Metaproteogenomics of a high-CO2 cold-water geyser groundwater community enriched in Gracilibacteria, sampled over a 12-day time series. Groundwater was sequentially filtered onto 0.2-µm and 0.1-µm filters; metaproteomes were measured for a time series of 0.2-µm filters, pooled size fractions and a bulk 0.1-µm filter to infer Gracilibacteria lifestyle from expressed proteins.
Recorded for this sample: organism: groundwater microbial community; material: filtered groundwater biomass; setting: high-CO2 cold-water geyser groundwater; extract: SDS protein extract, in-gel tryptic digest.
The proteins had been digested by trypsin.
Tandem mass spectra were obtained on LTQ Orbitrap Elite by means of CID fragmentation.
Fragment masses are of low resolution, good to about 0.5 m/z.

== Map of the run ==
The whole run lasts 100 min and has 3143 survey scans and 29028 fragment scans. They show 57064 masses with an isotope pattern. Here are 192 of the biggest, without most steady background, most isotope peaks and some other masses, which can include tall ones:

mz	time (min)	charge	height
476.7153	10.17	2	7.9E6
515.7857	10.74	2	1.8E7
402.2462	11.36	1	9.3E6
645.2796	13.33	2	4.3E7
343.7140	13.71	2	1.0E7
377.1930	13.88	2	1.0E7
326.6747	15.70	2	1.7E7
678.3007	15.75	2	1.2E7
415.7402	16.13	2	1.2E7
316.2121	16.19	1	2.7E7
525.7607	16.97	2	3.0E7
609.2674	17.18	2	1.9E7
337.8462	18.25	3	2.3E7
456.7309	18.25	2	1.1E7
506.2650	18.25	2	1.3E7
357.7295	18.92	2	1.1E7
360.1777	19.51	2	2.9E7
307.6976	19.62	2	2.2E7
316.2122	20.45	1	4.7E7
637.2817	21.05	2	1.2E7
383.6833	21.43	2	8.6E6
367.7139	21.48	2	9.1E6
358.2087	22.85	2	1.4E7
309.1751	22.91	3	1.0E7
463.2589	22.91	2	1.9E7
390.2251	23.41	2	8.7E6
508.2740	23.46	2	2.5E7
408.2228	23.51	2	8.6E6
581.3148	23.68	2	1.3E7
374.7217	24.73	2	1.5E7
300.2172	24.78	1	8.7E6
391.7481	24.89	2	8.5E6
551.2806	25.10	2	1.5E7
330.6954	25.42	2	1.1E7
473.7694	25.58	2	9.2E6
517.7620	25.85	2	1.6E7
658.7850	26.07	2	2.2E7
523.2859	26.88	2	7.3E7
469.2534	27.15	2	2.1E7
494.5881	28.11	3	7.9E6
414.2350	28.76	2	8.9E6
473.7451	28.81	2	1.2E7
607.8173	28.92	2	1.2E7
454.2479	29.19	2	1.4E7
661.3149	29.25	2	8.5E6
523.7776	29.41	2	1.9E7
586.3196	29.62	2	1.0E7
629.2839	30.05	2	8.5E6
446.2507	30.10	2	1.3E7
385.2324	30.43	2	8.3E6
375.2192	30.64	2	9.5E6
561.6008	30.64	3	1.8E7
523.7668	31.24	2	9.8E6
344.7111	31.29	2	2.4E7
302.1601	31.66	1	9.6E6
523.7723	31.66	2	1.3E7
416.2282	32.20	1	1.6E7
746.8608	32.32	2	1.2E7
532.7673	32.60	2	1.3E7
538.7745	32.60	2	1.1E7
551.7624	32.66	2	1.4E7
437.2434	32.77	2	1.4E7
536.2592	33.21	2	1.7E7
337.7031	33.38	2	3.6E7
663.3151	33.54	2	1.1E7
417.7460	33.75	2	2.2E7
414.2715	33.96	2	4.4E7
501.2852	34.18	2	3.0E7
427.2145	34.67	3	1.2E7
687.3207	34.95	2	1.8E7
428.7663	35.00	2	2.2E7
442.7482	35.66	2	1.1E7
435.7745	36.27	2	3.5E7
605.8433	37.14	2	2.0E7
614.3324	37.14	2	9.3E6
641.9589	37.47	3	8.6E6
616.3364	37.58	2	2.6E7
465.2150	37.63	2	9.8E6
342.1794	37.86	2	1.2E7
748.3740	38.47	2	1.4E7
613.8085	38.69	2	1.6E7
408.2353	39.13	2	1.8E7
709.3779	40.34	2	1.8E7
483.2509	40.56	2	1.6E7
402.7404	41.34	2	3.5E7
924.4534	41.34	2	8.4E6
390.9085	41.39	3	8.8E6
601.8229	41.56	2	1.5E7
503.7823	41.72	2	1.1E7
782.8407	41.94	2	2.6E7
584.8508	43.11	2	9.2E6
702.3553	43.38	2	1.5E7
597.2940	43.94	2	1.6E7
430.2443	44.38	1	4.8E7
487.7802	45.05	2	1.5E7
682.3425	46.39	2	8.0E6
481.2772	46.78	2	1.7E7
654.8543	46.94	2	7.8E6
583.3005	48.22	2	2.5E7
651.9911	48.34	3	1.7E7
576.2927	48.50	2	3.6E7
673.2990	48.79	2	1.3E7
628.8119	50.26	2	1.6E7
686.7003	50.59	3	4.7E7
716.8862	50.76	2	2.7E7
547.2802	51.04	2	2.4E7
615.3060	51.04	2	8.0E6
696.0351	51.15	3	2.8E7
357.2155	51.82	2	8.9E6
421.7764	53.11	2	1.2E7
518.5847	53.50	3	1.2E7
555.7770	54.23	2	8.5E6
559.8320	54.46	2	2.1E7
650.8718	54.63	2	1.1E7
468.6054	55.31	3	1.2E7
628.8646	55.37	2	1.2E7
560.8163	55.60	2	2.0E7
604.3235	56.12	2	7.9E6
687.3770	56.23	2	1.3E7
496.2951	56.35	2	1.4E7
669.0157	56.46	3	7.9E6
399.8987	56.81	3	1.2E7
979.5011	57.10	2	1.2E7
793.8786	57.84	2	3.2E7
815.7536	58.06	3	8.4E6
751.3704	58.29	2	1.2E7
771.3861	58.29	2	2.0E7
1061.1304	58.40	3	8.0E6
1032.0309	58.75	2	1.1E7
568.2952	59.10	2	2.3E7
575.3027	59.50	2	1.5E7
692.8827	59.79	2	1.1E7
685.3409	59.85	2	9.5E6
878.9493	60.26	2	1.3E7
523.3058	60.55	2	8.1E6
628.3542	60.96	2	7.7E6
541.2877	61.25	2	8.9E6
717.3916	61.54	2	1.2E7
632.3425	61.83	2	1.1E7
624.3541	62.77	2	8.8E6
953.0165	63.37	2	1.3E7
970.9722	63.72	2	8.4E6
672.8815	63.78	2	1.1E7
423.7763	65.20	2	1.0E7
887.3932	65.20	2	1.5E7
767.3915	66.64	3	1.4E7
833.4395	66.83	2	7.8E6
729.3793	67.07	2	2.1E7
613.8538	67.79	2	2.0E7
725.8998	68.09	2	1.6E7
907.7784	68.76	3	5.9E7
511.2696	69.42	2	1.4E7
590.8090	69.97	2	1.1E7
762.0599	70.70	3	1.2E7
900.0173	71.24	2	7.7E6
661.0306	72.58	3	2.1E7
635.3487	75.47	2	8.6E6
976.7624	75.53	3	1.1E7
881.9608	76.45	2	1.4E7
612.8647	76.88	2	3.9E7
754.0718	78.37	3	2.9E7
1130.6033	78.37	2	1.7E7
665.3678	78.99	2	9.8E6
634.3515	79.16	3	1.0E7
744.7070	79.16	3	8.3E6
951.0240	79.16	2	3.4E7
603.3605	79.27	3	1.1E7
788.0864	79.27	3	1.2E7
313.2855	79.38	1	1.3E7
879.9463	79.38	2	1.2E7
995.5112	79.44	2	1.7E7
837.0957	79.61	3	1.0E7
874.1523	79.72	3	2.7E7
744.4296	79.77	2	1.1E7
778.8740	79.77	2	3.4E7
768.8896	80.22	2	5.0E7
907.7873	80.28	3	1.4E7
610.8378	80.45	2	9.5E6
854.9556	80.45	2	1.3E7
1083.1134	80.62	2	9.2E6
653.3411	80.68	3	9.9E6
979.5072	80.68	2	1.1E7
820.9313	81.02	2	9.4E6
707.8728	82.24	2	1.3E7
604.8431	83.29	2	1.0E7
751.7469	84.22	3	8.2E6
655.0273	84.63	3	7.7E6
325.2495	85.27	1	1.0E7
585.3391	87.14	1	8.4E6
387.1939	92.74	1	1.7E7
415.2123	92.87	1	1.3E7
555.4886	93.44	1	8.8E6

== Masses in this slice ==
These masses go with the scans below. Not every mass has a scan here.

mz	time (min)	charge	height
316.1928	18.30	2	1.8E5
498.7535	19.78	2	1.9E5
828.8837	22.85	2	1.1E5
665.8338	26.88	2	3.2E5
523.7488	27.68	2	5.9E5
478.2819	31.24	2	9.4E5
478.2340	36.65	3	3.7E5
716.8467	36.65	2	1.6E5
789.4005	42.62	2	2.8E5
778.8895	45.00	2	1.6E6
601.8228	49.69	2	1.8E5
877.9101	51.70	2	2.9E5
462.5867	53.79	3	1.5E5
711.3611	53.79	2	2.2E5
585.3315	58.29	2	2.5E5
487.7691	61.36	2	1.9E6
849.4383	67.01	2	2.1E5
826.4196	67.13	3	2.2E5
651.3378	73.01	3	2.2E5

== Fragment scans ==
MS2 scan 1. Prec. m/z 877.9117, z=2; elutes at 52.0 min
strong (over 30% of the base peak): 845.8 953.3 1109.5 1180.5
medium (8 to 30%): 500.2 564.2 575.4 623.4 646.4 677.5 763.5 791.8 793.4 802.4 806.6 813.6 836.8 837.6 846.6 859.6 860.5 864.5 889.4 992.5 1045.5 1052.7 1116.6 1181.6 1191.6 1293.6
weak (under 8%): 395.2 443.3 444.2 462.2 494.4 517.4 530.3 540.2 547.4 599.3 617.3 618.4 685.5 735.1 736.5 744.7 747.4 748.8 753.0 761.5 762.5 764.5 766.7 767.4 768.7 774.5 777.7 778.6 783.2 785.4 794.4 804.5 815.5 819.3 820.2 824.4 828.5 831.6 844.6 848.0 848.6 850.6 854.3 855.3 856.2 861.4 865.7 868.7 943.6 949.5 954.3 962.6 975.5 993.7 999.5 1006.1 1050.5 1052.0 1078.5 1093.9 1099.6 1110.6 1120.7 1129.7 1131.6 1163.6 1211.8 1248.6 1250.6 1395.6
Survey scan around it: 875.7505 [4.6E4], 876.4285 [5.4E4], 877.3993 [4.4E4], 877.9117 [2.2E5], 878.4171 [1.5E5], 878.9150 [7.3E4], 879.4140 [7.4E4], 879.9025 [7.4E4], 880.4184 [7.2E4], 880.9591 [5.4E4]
Possible identities:
  FGQEVAGIM[Oxidation]ELGM[Oxidation]ANR	likely
Interpreted peaks:
b4 462.2
y5 564.2
y6 677.5
b8-NH3 785.4
b8 802.4
y7 806.6
b9 949.5
y8 953.3
y8 iso1 954.3
b10 1078.5
b11 1191.6
b12 1248.6
y12 1293.6
b13 1395.6

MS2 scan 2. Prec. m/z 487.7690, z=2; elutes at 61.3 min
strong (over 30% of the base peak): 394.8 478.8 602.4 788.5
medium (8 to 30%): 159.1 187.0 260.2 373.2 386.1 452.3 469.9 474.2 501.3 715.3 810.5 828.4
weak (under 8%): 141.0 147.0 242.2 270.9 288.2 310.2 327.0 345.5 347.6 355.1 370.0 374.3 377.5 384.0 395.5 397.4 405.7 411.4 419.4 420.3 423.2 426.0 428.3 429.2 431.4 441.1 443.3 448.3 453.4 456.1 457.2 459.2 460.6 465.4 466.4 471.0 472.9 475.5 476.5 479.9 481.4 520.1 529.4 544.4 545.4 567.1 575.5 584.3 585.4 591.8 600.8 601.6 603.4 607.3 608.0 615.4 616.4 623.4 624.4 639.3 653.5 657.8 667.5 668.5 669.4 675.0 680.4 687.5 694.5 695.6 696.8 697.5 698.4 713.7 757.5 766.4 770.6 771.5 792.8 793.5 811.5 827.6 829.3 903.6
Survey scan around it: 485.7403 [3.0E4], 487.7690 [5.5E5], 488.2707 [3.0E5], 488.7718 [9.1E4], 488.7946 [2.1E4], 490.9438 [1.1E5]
Possible identities:
  ADWTQILK	near certain
Interpreted peaks:
y1 147.0
b2 187.0
y2-H2O 242.2
y2 260.2
b3-H2O 355.1
b3 or y3 373.2
y6^2+ 394.8
y7^2+ 452.3
b4 474.2
p-H2O^2+ 478.8
y4 501.3
b5-H2O 584.3
y5 602.4
y5 iso1 603.4
b6 715.3
y6-NH3 771.5
y6 788.5
b7-H2O 810.5
b7 828.4
b7 iso1 829.3
y7 903.6

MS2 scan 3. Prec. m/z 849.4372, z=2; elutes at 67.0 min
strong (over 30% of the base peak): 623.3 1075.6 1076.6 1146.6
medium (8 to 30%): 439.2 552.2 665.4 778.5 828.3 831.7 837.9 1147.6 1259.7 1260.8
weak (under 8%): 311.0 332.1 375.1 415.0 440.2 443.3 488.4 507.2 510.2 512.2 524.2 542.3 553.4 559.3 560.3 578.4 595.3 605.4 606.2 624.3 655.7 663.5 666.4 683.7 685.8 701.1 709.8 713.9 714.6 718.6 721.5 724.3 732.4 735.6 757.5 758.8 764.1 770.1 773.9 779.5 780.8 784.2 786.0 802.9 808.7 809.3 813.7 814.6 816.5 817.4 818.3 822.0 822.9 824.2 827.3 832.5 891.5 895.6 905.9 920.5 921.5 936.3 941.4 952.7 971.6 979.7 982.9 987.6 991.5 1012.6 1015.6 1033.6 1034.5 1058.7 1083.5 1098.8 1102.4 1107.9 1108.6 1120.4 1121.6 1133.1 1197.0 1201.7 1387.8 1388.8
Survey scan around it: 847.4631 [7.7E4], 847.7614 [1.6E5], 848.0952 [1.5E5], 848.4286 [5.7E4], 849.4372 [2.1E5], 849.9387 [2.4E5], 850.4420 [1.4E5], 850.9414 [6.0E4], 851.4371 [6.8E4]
Possible identities:
  M[Oxidation]YQIAPSILSANFAR	near certain
Interpreted peaks:
b2 311.0
b3 439.2
b3 iso1 440.2
a4 524.2
b4 552.2
b4 iso1 553.4
y5 578.4
a5 595.3
b5-H2O 605.4
b5 623.3
b5 iso1 624.3
y6 665.4
y6 iso1 666.4
y7 778.5
y7 iso1 779.5
y8 891.5
b8 920.5
b8 iso1 921.5
b9-H2O 1015.6
b9 1033.6
y10 1075.6
y10 iso1 1076.6
y11 1146.6
y11 iso1 1147.6
y12 1259.7
y12 iso1 1260.8
y13 1387.8
y13 iso1 1388.8

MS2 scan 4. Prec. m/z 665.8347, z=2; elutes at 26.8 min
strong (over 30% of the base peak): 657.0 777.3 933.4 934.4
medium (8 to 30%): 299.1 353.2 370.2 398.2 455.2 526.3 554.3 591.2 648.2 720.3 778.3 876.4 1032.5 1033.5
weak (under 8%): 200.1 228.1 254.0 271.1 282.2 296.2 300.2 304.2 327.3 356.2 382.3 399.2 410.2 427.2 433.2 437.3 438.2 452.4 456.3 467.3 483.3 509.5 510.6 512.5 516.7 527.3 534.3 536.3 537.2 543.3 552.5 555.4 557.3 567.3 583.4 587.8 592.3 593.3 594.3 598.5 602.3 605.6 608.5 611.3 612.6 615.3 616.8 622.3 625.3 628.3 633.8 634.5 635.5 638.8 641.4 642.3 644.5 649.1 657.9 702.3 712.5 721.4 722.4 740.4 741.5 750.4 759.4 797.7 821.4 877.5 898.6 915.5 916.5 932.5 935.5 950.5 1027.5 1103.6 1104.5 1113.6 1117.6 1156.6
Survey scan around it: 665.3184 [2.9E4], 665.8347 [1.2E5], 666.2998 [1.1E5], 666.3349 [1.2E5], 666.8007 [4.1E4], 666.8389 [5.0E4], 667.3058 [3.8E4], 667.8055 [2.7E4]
Possible identities:
  VGAAVGVGEGTEER	near certain
Interpreted peaks:
a4 271.1
b4 299.1
y2 304.2
a5 370.2
b5 398.2
b5 iso1 399.2
a6 427.2
y3 433.2
b6-H2O 437.3
b6-H2O iso1 438.2
b6 455.2
b6 iso1 456.3
y10^2+ 516.7
a7 526.3
y4 534.3
b7-H2O 536.3
b7 554.3
b7 iso1 555.4
y5 591.2
y5 iso1 592.3
b8-H2O 593.3
b8-H2O iso1 594.3
b8 611.3
p-H2O^2+ 657.0
y6 720.3
y6 iso1 721.4
b9 740.4
b9 iso1 741.5
y7-H2O 759.4
y7 777.3
y7 iso1 778.3
y8 876.4
y8 iso1 877.5
y9-H2O 915.5
y9-H2O iso1 916.5
y9 933.4
y9 iso1 934.4
b12 1027.5
y10 1032.5
y10 iso1 1033.5
y11 1103.6
y11 iso1 1104.5

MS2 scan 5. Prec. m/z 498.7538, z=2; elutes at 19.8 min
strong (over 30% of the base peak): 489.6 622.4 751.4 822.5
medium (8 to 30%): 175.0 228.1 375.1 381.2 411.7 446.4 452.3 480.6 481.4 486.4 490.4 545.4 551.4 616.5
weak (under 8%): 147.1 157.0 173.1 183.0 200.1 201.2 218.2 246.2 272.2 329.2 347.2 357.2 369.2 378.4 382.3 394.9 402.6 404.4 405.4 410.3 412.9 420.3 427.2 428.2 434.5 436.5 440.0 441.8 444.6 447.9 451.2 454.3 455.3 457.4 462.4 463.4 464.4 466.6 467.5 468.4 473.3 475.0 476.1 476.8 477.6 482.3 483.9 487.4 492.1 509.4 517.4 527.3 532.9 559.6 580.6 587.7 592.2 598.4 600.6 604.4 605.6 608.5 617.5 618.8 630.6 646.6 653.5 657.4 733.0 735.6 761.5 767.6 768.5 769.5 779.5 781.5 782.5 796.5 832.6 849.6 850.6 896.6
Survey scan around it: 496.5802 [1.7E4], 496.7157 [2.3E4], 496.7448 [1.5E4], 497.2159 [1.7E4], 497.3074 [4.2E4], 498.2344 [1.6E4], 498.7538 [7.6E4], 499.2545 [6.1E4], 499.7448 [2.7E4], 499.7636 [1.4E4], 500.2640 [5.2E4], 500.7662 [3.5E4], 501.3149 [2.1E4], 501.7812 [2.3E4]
Possible identities:
  SSAEAVAYAK	near certain
Interpreted peaks:
b2 175.0
y2-NH3 201.2
b3-H2O 228.1
b3 246.2
a4 347.2
b4-H2O 357.2
b4 375.1
y3 381.2
y3 iso1 382.3
y8^2+ 411.7
b5-H2O 428.2
b5 or y9-H2O^2+ 446.4
y4 452.3
y9^2+ 455.3
p-H2O^2+ 489.6
b6-H2O 527.3
b6 545.4
y5 551.4
b7-H2O 598.4
b7 616.5
b7 iso1 617.5
y6 622.4
y7 751.4
b8 779.5
y8 822.5
b9 850.6

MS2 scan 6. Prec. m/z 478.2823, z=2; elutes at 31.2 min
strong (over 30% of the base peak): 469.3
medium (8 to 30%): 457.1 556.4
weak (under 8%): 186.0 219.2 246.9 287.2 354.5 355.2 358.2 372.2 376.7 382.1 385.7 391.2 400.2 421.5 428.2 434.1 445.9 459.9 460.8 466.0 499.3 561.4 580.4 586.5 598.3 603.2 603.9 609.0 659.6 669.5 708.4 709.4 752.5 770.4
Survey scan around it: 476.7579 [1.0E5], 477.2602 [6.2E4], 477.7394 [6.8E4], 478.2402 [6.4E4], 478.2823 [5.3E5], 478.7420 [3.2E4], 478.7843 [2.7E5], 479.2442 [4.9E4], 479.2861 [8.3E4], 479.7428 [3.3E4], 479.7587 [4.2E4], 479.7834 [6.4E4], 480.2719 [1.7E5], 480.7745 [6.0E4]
Possible identities:
  ANTLVVPGGK	likely
  ANTIVVPGGK	long shot
Interpreted peaks (best match):
b2 186.0
b3 287.2
y4 358.2
b4-H2O 382.1
b4 400.2
y5 457.1
p-H2O^2+ 469.3
b5 499.3
y6 556.4
b6 598.3
y7 669.5
y8 770.4

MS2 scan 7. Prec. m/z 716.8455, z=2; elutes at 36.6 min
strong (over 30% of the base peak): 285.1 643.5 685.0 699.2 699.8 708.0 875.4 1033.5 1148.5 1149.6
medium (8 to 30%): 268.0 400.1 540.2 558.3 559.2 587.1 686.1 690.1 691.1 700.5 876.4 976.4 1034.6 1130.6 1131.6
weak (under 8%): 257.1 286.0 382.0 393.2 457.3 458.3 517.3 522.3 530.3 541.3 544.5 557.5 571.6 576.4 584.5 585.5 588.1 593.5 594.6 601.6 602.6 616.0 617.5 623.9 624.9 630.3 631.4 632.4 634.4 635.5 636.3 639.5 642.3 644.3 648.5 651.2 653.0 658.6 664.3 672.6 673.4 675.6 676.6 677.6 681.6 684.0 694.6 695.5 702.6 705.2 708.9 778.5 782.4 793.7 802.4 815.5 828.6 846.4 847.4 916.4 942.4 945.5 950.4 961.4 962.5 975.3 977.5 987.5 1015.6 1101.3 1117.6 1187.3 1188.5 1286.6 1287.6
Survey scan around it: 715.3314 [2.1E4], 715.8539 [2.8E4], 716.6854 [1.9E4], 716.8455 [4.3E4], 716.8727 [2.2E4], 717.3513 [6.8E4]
Possible identities:
  FHDGTPFNAEAVK	near certain
Interpreted peaks:
a2 257.1
b2 285.1
b3 400.1
b4 457.3
y5 517.3
a5 530.3
b5-H2O 540.2
b5-H2O iso1 541.3
b5 558.3
b5 iso1 559.2
y12^2+ 643.5
p-H2O^2+ 708.0
y7 778.5
b7 802.4
y8 875.4
y8 iso1 876.4
b8 916.4
y9 976.4
y9 iso1 977.5
b9 987.5
y10-H2O 1015.6
y10 1033.5
y10 iso1 1034.6
y11-H2O 1130.6
y11-NH3 1131.6
y11 1148.5
y11 iso1 1149.6
b12 1286.6
b12 iso1 1287.6

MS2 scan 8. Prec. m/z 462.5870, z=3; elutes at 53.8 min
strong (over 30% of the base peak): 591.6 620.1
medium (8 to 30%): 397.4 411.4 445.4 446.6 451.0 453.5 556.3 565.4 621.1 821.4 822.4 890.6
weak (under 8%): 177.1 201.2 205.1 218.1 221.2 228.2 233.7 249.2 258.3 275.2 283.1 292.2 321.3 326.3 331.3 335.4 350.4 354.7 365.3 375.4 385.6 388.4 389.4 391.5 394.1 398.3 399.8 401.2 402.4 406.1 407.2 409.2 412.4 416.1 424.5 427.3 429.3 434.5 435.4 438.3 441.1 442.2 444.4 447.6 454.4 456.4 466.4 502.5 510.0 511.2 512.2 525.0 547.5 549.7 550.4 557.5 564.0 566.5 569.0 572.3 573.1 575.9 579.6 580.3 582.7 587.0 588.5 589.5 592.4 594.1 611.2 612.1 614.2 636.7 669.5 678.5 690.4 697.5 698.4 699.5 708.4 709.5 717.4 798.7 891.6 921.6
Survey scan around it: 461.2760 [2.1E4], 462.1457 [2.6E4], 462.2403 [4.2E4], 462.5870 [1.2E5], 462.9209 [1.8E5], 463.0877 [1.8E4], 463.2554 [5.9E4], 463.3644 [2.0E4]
Possible identities:
  FGYKPDLVTFAK	near certain
Interpreted peaks:
b2 205.1
y2 218.1
y3 365.3
y7^2+ 397.4
b7^2+ 411.4
y9^2+ 510.0
y5 565.4
y5 iso1 566.5
y10^2+ 591.6
y11^2+ 620.1
b6 708.4
b6 iso1 709.5
b7 821.4
b7 iso1 822.4
y8 890.6
y8 iso1 891.6

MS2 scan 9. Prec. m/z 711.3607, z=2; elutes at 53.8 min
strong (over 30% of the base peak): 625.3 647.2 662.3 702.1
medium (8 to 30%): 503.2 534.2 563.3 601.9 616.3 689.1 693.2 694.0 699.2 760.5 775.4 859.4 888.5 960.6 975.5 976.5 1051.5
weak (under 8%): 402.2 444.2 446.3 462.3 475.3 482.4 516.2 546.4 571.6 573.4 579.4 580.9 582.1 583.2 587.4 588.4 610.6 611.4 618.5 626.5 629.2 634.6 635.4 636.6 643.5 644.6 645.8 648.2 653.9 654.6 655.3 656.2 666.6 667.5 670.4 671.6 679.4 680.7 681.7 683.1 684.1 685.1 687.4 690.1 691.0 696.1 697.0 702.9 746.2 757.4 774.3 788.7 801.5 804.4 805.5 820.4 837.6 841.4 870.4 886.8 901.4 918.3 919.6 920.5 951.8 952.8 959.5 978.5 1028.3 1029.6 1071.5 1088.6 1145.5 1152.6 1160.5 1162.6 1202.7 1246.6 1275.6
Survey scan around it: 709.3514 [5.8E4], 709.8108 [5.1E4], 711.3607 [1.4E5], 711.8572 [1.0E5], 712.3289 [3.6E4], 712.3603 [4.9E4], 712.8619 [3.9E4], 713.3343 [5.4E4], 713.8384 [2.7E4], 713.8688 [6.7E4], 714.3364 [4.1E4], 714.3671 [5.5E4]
Possible identities:
  FAGGLGNDWTQVR as its M+1 isotope	very likely
  MSNLALEEAMRR as its M+1 isotope	long shot
Interpreted peaks (best match):
y3 402.2
b5 446.3
y4 or b6 503.2
y11^2+ 601.9
y5 689.1
y5 iso1 690.1
p-H2O^2+ 702.1
y6 804.4
y6 iso1 805.5
y8 975.5
y8 iso1 976.5
y9-NH3 1071.5
y9 1088.6
y10 1145.5
b12 1246.6

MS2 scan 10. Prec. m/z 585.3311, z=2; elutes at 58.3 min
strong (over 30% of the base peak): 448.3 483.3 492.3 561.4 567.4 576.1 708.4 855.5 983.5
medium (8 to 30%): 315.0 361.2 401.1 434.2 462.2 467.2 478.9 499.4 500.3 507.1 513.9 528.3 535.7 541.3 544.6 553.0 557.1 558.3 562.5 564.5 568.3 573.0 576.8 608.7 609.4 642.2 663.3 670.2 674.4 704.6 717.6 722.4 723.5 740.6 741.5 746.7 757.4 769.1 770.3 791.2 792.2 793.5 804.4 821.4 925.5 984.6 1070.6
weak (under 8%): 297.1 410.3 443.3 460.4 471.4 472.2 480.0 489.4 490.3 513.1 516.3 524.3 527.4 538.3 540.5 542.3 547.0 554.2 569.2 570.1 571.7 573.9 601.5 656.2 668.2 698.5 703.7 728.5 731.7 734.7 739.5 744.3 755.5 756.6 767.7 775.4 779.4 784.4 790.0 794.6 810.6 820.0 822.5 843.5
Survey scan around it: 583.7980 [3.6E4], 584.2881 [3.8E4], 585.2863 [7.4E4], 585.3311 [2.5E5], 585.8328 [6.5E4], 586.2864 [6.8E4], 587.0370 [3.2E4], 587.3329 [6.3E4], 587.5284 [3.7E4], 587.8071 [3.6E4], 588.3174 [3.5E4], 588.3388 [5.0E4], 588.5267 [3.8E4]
Possible identities:
  VSQFFISTLK	near certain
Interpreted peaks:
b3-H2O 297.1
b3 315.0
y3 361.2
a4 434.2
y4 448.3
b4 462.2
y8^2+ 492.3
y5 561.4
y5 iso1 562.5
p-H2O^2+ 576.1
b5 609.4
y6 708.4
b6 722.4
b6 iso1 723.5
y7 855.5
y8 983.5
y8 iso1 984.6
y9 1070.6

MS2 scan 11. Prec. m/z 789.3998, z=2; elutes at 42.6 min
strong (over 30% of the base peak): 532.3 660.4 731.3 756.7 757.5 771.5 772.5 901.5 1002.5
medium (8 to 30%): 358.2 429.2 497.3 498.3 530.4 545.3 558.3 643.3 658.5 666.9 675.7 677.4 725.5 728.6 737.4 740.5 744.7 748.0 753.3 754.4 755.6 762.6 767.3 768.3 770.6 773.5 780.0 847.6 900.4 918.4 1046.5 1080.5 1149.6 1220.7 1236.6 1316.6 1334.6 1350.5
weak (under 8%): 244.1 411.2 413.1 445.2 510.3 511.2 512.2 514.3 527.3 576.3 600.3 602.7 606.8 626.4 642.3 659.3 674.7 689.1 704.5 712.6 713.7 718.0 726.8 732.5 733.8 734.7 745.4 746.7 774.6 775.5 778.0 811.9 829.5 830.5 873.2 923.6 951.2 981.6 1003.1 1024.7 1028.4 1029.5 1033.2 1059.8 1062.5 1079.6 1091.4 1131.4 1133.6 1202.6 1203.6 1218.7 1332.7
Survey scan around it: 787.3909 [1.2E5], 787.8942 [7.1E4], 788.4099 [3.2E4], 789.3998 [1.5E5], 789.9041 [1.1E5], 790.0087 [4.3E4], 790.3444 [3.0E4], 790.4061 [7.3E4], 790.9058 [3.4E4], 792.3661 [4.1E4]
Possible identities:
  NINSFTLGAQSSNPK	near certain
Interpreted peaks:
y2 244.1
y3 358.2
b4-H2O 411.2
b4 429.2
y4 445.2
y5-H2O 514.3
y5 532.3
b5-H2O 558.3
b5 576.3
y6-H2O 642.3
y6-NH3 643.3
y6 660.4
b6 677.4
y7 731.3
b8-H2O 829.5
b8 847.6
b9-H2O 900.4
y9 901.5
b9 918.4
y10 1002.5
b10-H2O 1028.4
b10 1046.5
b11 1133.6
y11 1149.6
b12-H2O 1202.6
y12-H2O 1218.7
y12 1236.6
b13-H2O 1316.6
y13-H2O 1332.7
b13 1334.6
y13 1350.5

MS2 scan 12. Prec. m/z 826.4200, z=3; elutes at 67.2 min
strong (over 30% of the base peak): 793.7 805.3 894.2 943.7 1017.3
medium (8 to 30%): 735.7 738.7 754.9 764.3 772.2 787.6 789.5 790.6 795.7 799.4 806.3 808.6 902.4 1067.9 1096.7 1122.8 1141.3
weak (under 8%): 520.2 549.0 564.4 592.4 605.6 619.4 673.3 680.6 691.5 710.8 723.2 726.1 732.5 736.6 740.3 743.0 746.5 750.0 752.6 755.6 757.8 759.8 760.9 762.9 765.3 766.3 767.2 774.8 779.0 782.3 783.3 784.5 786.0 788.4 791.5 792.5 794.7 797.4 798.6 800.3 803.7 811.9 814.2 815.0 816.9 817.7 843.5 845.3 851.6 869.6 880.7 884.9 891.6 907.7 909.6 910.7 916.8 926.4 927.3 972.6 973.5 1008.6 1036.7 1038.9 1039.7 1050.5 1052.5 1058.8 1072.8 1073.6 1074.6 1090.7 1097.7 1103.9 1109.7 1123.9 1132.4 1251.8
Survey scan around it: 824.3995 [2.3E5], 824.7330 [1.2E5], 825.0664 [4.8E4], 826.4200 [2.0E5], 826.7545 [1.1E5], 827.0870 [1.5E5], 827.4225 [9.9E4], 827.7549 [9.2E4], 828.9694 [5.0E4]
Possible identities:
  VPMTYVTSEPYIGHLGLGGVGDSK	toss-up
  VPM[Oxidation]TFVTSEPYIGHLGLGGVGDSK	toss-up
Interpreted peaks (best match):
b5 592.4
y7 619.4
y8 732.5
y15^2+ 735.7
y9 789.5
y9 iso1 790.6
y23^3+ 793.7
y18^2+ 894.2
y10 902.4
y19^2+ 943.7
b9 1008.6
y12 1096.7
y12 iso1 1097.7
b22^2+ 1122.8
y22^2+ 1141.3

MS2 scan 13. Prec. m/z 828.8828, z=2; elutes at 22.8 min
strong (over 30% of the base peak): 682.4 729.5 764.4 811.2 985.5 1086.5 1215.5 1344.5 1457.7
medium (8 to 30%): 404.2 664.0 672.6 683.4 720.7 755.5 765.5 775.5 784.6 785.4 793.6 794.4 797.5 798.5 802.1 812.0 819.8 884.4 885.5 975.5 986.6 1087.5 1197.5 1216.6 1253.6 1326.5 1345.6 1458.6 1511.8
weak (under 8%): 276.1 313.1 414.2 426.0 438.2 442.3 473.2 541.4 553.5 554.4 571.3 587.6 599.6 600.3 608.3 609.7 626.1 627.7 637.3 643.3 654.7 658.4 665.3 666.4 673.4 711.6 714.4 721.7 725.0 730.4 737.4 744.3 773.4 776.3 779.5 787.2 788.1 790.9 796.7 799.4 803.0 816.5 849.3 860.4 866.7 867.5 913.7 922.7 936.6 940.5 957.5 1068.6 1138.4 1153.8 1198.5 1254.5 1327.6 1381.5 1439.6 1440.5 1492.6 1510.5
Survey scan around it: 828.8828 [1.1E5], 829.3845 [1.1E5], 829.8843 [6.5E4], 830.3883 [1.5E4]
Possible identities:
  AQIEETTSDYDKEK	near certain
Interpreted peaks:
y2 276.1
b3 313.1
y3 404.2
a4 414.2
b4 442.3
b5-NH3 554.4
b5 571.3
y10^2+ 608.3
y11-H2O^2+ 664.0
y5-NH3 665.3
y5 682.4
y5 iso1 683.4
y12^2+ 729.5
b7 773.4
y13^2+ 793.6
y6 797.5
y6 iso1 798.5
p-H2O^2+ 819.8
b8 860.4
y7-NH3 867.5
y7 884.4
y7 iso1 885.5
b9-H2O 957.5
b9 975.5
y8 985.5
y8 iso1 986.6
y9-H2O 1068.6
y9 1086.5
y9 iso1 1087.5
y10-H2O 1197.5
y10 1215.5
y10 iso1 1216.6
b11 1253.6
b11 iso1 1254.5
y11-H2O 1326.5
y11 1344.5
y11 iso1 1345.6
y12-H2O 1439.6
y12 1457.7
y12 iso1 1458.6
b13-H2O 1492.6

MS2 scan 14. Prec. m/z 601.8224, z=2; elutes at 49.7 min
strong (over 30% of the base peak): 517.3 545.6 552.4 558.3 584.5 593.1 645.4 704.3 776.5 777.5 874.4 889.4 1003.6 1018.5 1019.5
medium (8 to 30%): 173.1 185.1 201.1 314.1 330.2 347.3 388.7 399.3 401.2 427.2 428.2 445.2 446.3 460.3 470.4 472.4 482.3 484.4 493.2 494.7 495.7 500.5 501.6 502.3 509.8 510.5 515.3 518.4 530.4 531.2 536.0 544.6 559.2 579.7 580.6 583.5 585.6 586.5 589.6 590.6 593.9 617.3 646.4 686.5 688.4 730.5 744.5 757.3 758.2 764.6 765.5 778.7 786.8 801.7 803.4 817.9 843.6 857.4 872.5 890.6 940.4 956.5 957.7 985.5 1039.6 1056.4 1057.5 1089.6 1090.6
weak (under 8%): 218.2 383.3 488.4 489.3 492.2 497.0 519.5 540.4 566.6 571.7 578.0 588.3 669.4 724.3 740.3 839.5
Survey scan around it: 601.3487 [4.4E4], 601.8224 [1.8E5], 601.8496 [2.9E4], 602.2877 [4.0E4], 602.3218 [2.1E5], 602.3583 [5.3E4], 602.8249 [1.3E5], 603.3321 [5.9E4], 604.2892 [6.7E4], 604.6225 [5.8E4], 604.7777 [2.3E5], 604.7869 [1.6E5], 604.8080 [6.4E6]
Possible identities:
  IAELMQADLAK	very likely
Interpreted peaks:
b2 185.1
y2-NH3 201.1
y2 218.2
b3 314.1
a4 399.3
b4 427.2
y8^2+ 445.2
y4 446.3
y9^2+ 509.8
y5 517.3
b5-H2O 540.4
y10^2+ 545.6
b5 558.3
b5 iso1 559.2
p-H2O^2+ 593.1
y6 645.4
y6 iso1 646.4
b6-NH3 669.4
b7-NH3 740.3
y7 776.5
y7 iso1 777.5
b8 or y8-NH3 872.5
y8 889.4
y8 iso1 890.6
b9 985.5
y9 1018.5
y9 iso1 1019.5
y10 1089.6

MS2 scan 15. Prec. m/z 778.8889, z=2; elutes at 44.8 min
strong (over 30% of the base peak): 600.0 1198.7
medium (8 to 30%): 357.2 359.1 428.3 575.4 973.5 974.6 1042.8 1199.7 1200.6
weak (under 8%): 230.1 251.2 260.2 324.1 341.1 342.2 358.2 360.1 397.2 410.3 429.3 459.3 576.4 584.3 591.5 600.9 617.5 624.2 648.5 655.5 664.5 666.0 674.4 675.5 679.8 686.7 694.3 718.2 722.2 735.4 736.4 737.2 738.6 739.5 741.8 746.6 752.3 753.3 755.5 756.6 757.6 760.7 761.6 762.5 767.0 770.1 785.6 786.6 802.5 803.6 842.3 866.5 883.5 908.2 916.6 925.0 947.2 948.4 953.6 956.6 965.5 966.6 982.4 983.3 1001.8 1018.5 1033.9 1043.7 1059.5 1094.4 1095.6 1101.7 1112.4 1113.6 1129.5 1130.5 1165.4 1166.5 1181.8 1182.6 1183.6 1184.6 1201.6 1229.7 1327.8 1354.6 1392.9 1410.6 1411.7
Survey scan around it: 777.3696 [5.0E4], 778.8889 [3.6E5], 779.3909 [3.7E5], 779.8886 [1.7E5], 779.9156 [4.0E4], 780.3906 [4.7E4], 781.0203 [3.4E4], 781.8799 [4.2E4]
Possible identities:
  NDEPQGNQVFAPIK	very likely
  NDEPQGNQVFAPLK	long shot
Interpreted peaks (best match):
b3-NH3 342.2
y3 357.2
y3 iso1 358.2
b3 359.1
b3 iso1 360.1
y4 428.3
y4 iso1 429.3
y5 575.4
y5 iso1 576.4
y11^2+ 600.0
y12^2+ 664.5
y6 674.4
y6 iso1 675.5
y7 802.5
y7 iso1 803.6
b8-NH3 866.5
b8 883.5
y8 916.6
b9-NH3 965.5
b9-NH3 iso1 966.6
y9 973.5
y9 iso1 974.6
b9 982.4
b9 iso1 983.3
y10 1101.7
b10-NH3 1112.4
b10-NH3 iso1 1113.6
b10 1129.5
b11-H2O 1182.6
b11-NH3 1183.6
b11-NH3 iso1 1184.6
y11 1198.7
y11 iso1 1199.7
b11 1200.6
b11 iso1 1201.6
b13 1410.6
b13 iso1 1411.7

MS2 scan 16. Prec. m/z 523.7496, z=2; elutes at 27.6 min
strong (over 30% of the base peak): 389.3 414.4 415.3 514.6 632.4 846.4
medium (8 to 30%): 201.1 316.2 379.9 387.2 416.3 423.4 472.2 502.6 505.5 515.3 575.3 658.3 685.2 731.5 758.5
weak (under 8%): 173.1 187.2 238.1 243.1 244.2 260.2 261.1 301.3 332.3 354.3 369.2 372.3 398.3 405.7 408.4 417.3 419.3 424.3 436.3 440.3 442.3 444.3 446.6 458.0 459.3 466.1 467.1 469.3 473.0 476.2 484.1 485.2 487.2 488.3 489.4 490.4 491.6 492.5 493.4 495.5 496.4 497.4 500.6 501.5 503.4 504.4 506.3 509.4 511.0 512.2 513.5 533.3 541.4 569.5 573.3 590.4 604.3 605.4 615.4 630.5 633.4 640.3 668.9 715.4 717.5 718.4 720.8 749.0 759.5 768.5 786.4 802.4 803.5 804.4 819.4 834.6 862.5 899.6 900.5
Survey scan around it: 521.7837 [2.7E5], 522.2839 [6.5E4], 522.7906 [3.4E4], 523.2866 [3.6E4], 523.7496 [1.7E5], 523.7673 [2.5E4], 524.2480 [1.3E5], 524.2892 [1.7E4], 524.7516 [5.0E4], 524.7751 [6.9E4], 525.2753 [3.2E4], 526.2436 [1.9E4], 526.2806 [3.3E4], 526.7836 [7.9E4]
Possible identities:
  AEDVGWGANK	near certain
Interpreted peaks:
a2 173.1
b2 201.1
y2 261.1
b3 316.2
y3 332.3
a4 387.2
y4 389.3
b5 472.2
p-H2O^2+ 514.6
y5 575.3
y6-NH3 615.4
y6 632.4
y6 iso1 633.4
b6-H2O 640.3
b6 658.3
b7 715.4
y7 731.5
b8-H2O 768.5
b8 786.4
y8 846.4

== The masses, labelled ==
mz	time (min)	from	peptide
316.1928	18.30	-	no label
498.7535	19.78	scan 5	SSAEAVAYAK
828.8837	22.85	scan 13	AQIEETTSDYDKEK
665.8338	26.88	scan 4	VGAAVGVGEGTEER
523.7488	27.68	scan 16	AEDVGWGANK
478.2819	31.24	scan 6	ANTLVVPGGK (I or L uncertain)
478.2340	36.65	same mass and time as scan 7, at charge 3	FHDGTPFNAEAVK
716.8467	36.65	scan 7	FHDGTPFNAEAVK
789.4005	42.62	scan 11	NINSFTLGAQSSNPK
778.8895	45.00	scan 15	NDEPQGNQVFAPIK
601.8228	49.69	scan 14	IAELMQADLAK
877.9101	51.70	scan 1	FGQEVAGIM[Oxidation]ELGM[Oxidation]ANR (uncertain)
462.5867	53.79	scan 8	FGYKPDLVTFAK
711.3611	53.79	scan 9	FAGGLGNDWTQVR as its M+1 isotope
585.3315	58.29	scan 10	VSQFFISTLK
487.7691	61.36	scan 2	ADWTQILK
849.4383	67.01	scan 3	M[Oxidation]YQIAPSILSANFAR
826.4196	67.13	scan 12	VPMTYVTSEPYIGHLGLGGVGDSK (only a guess)
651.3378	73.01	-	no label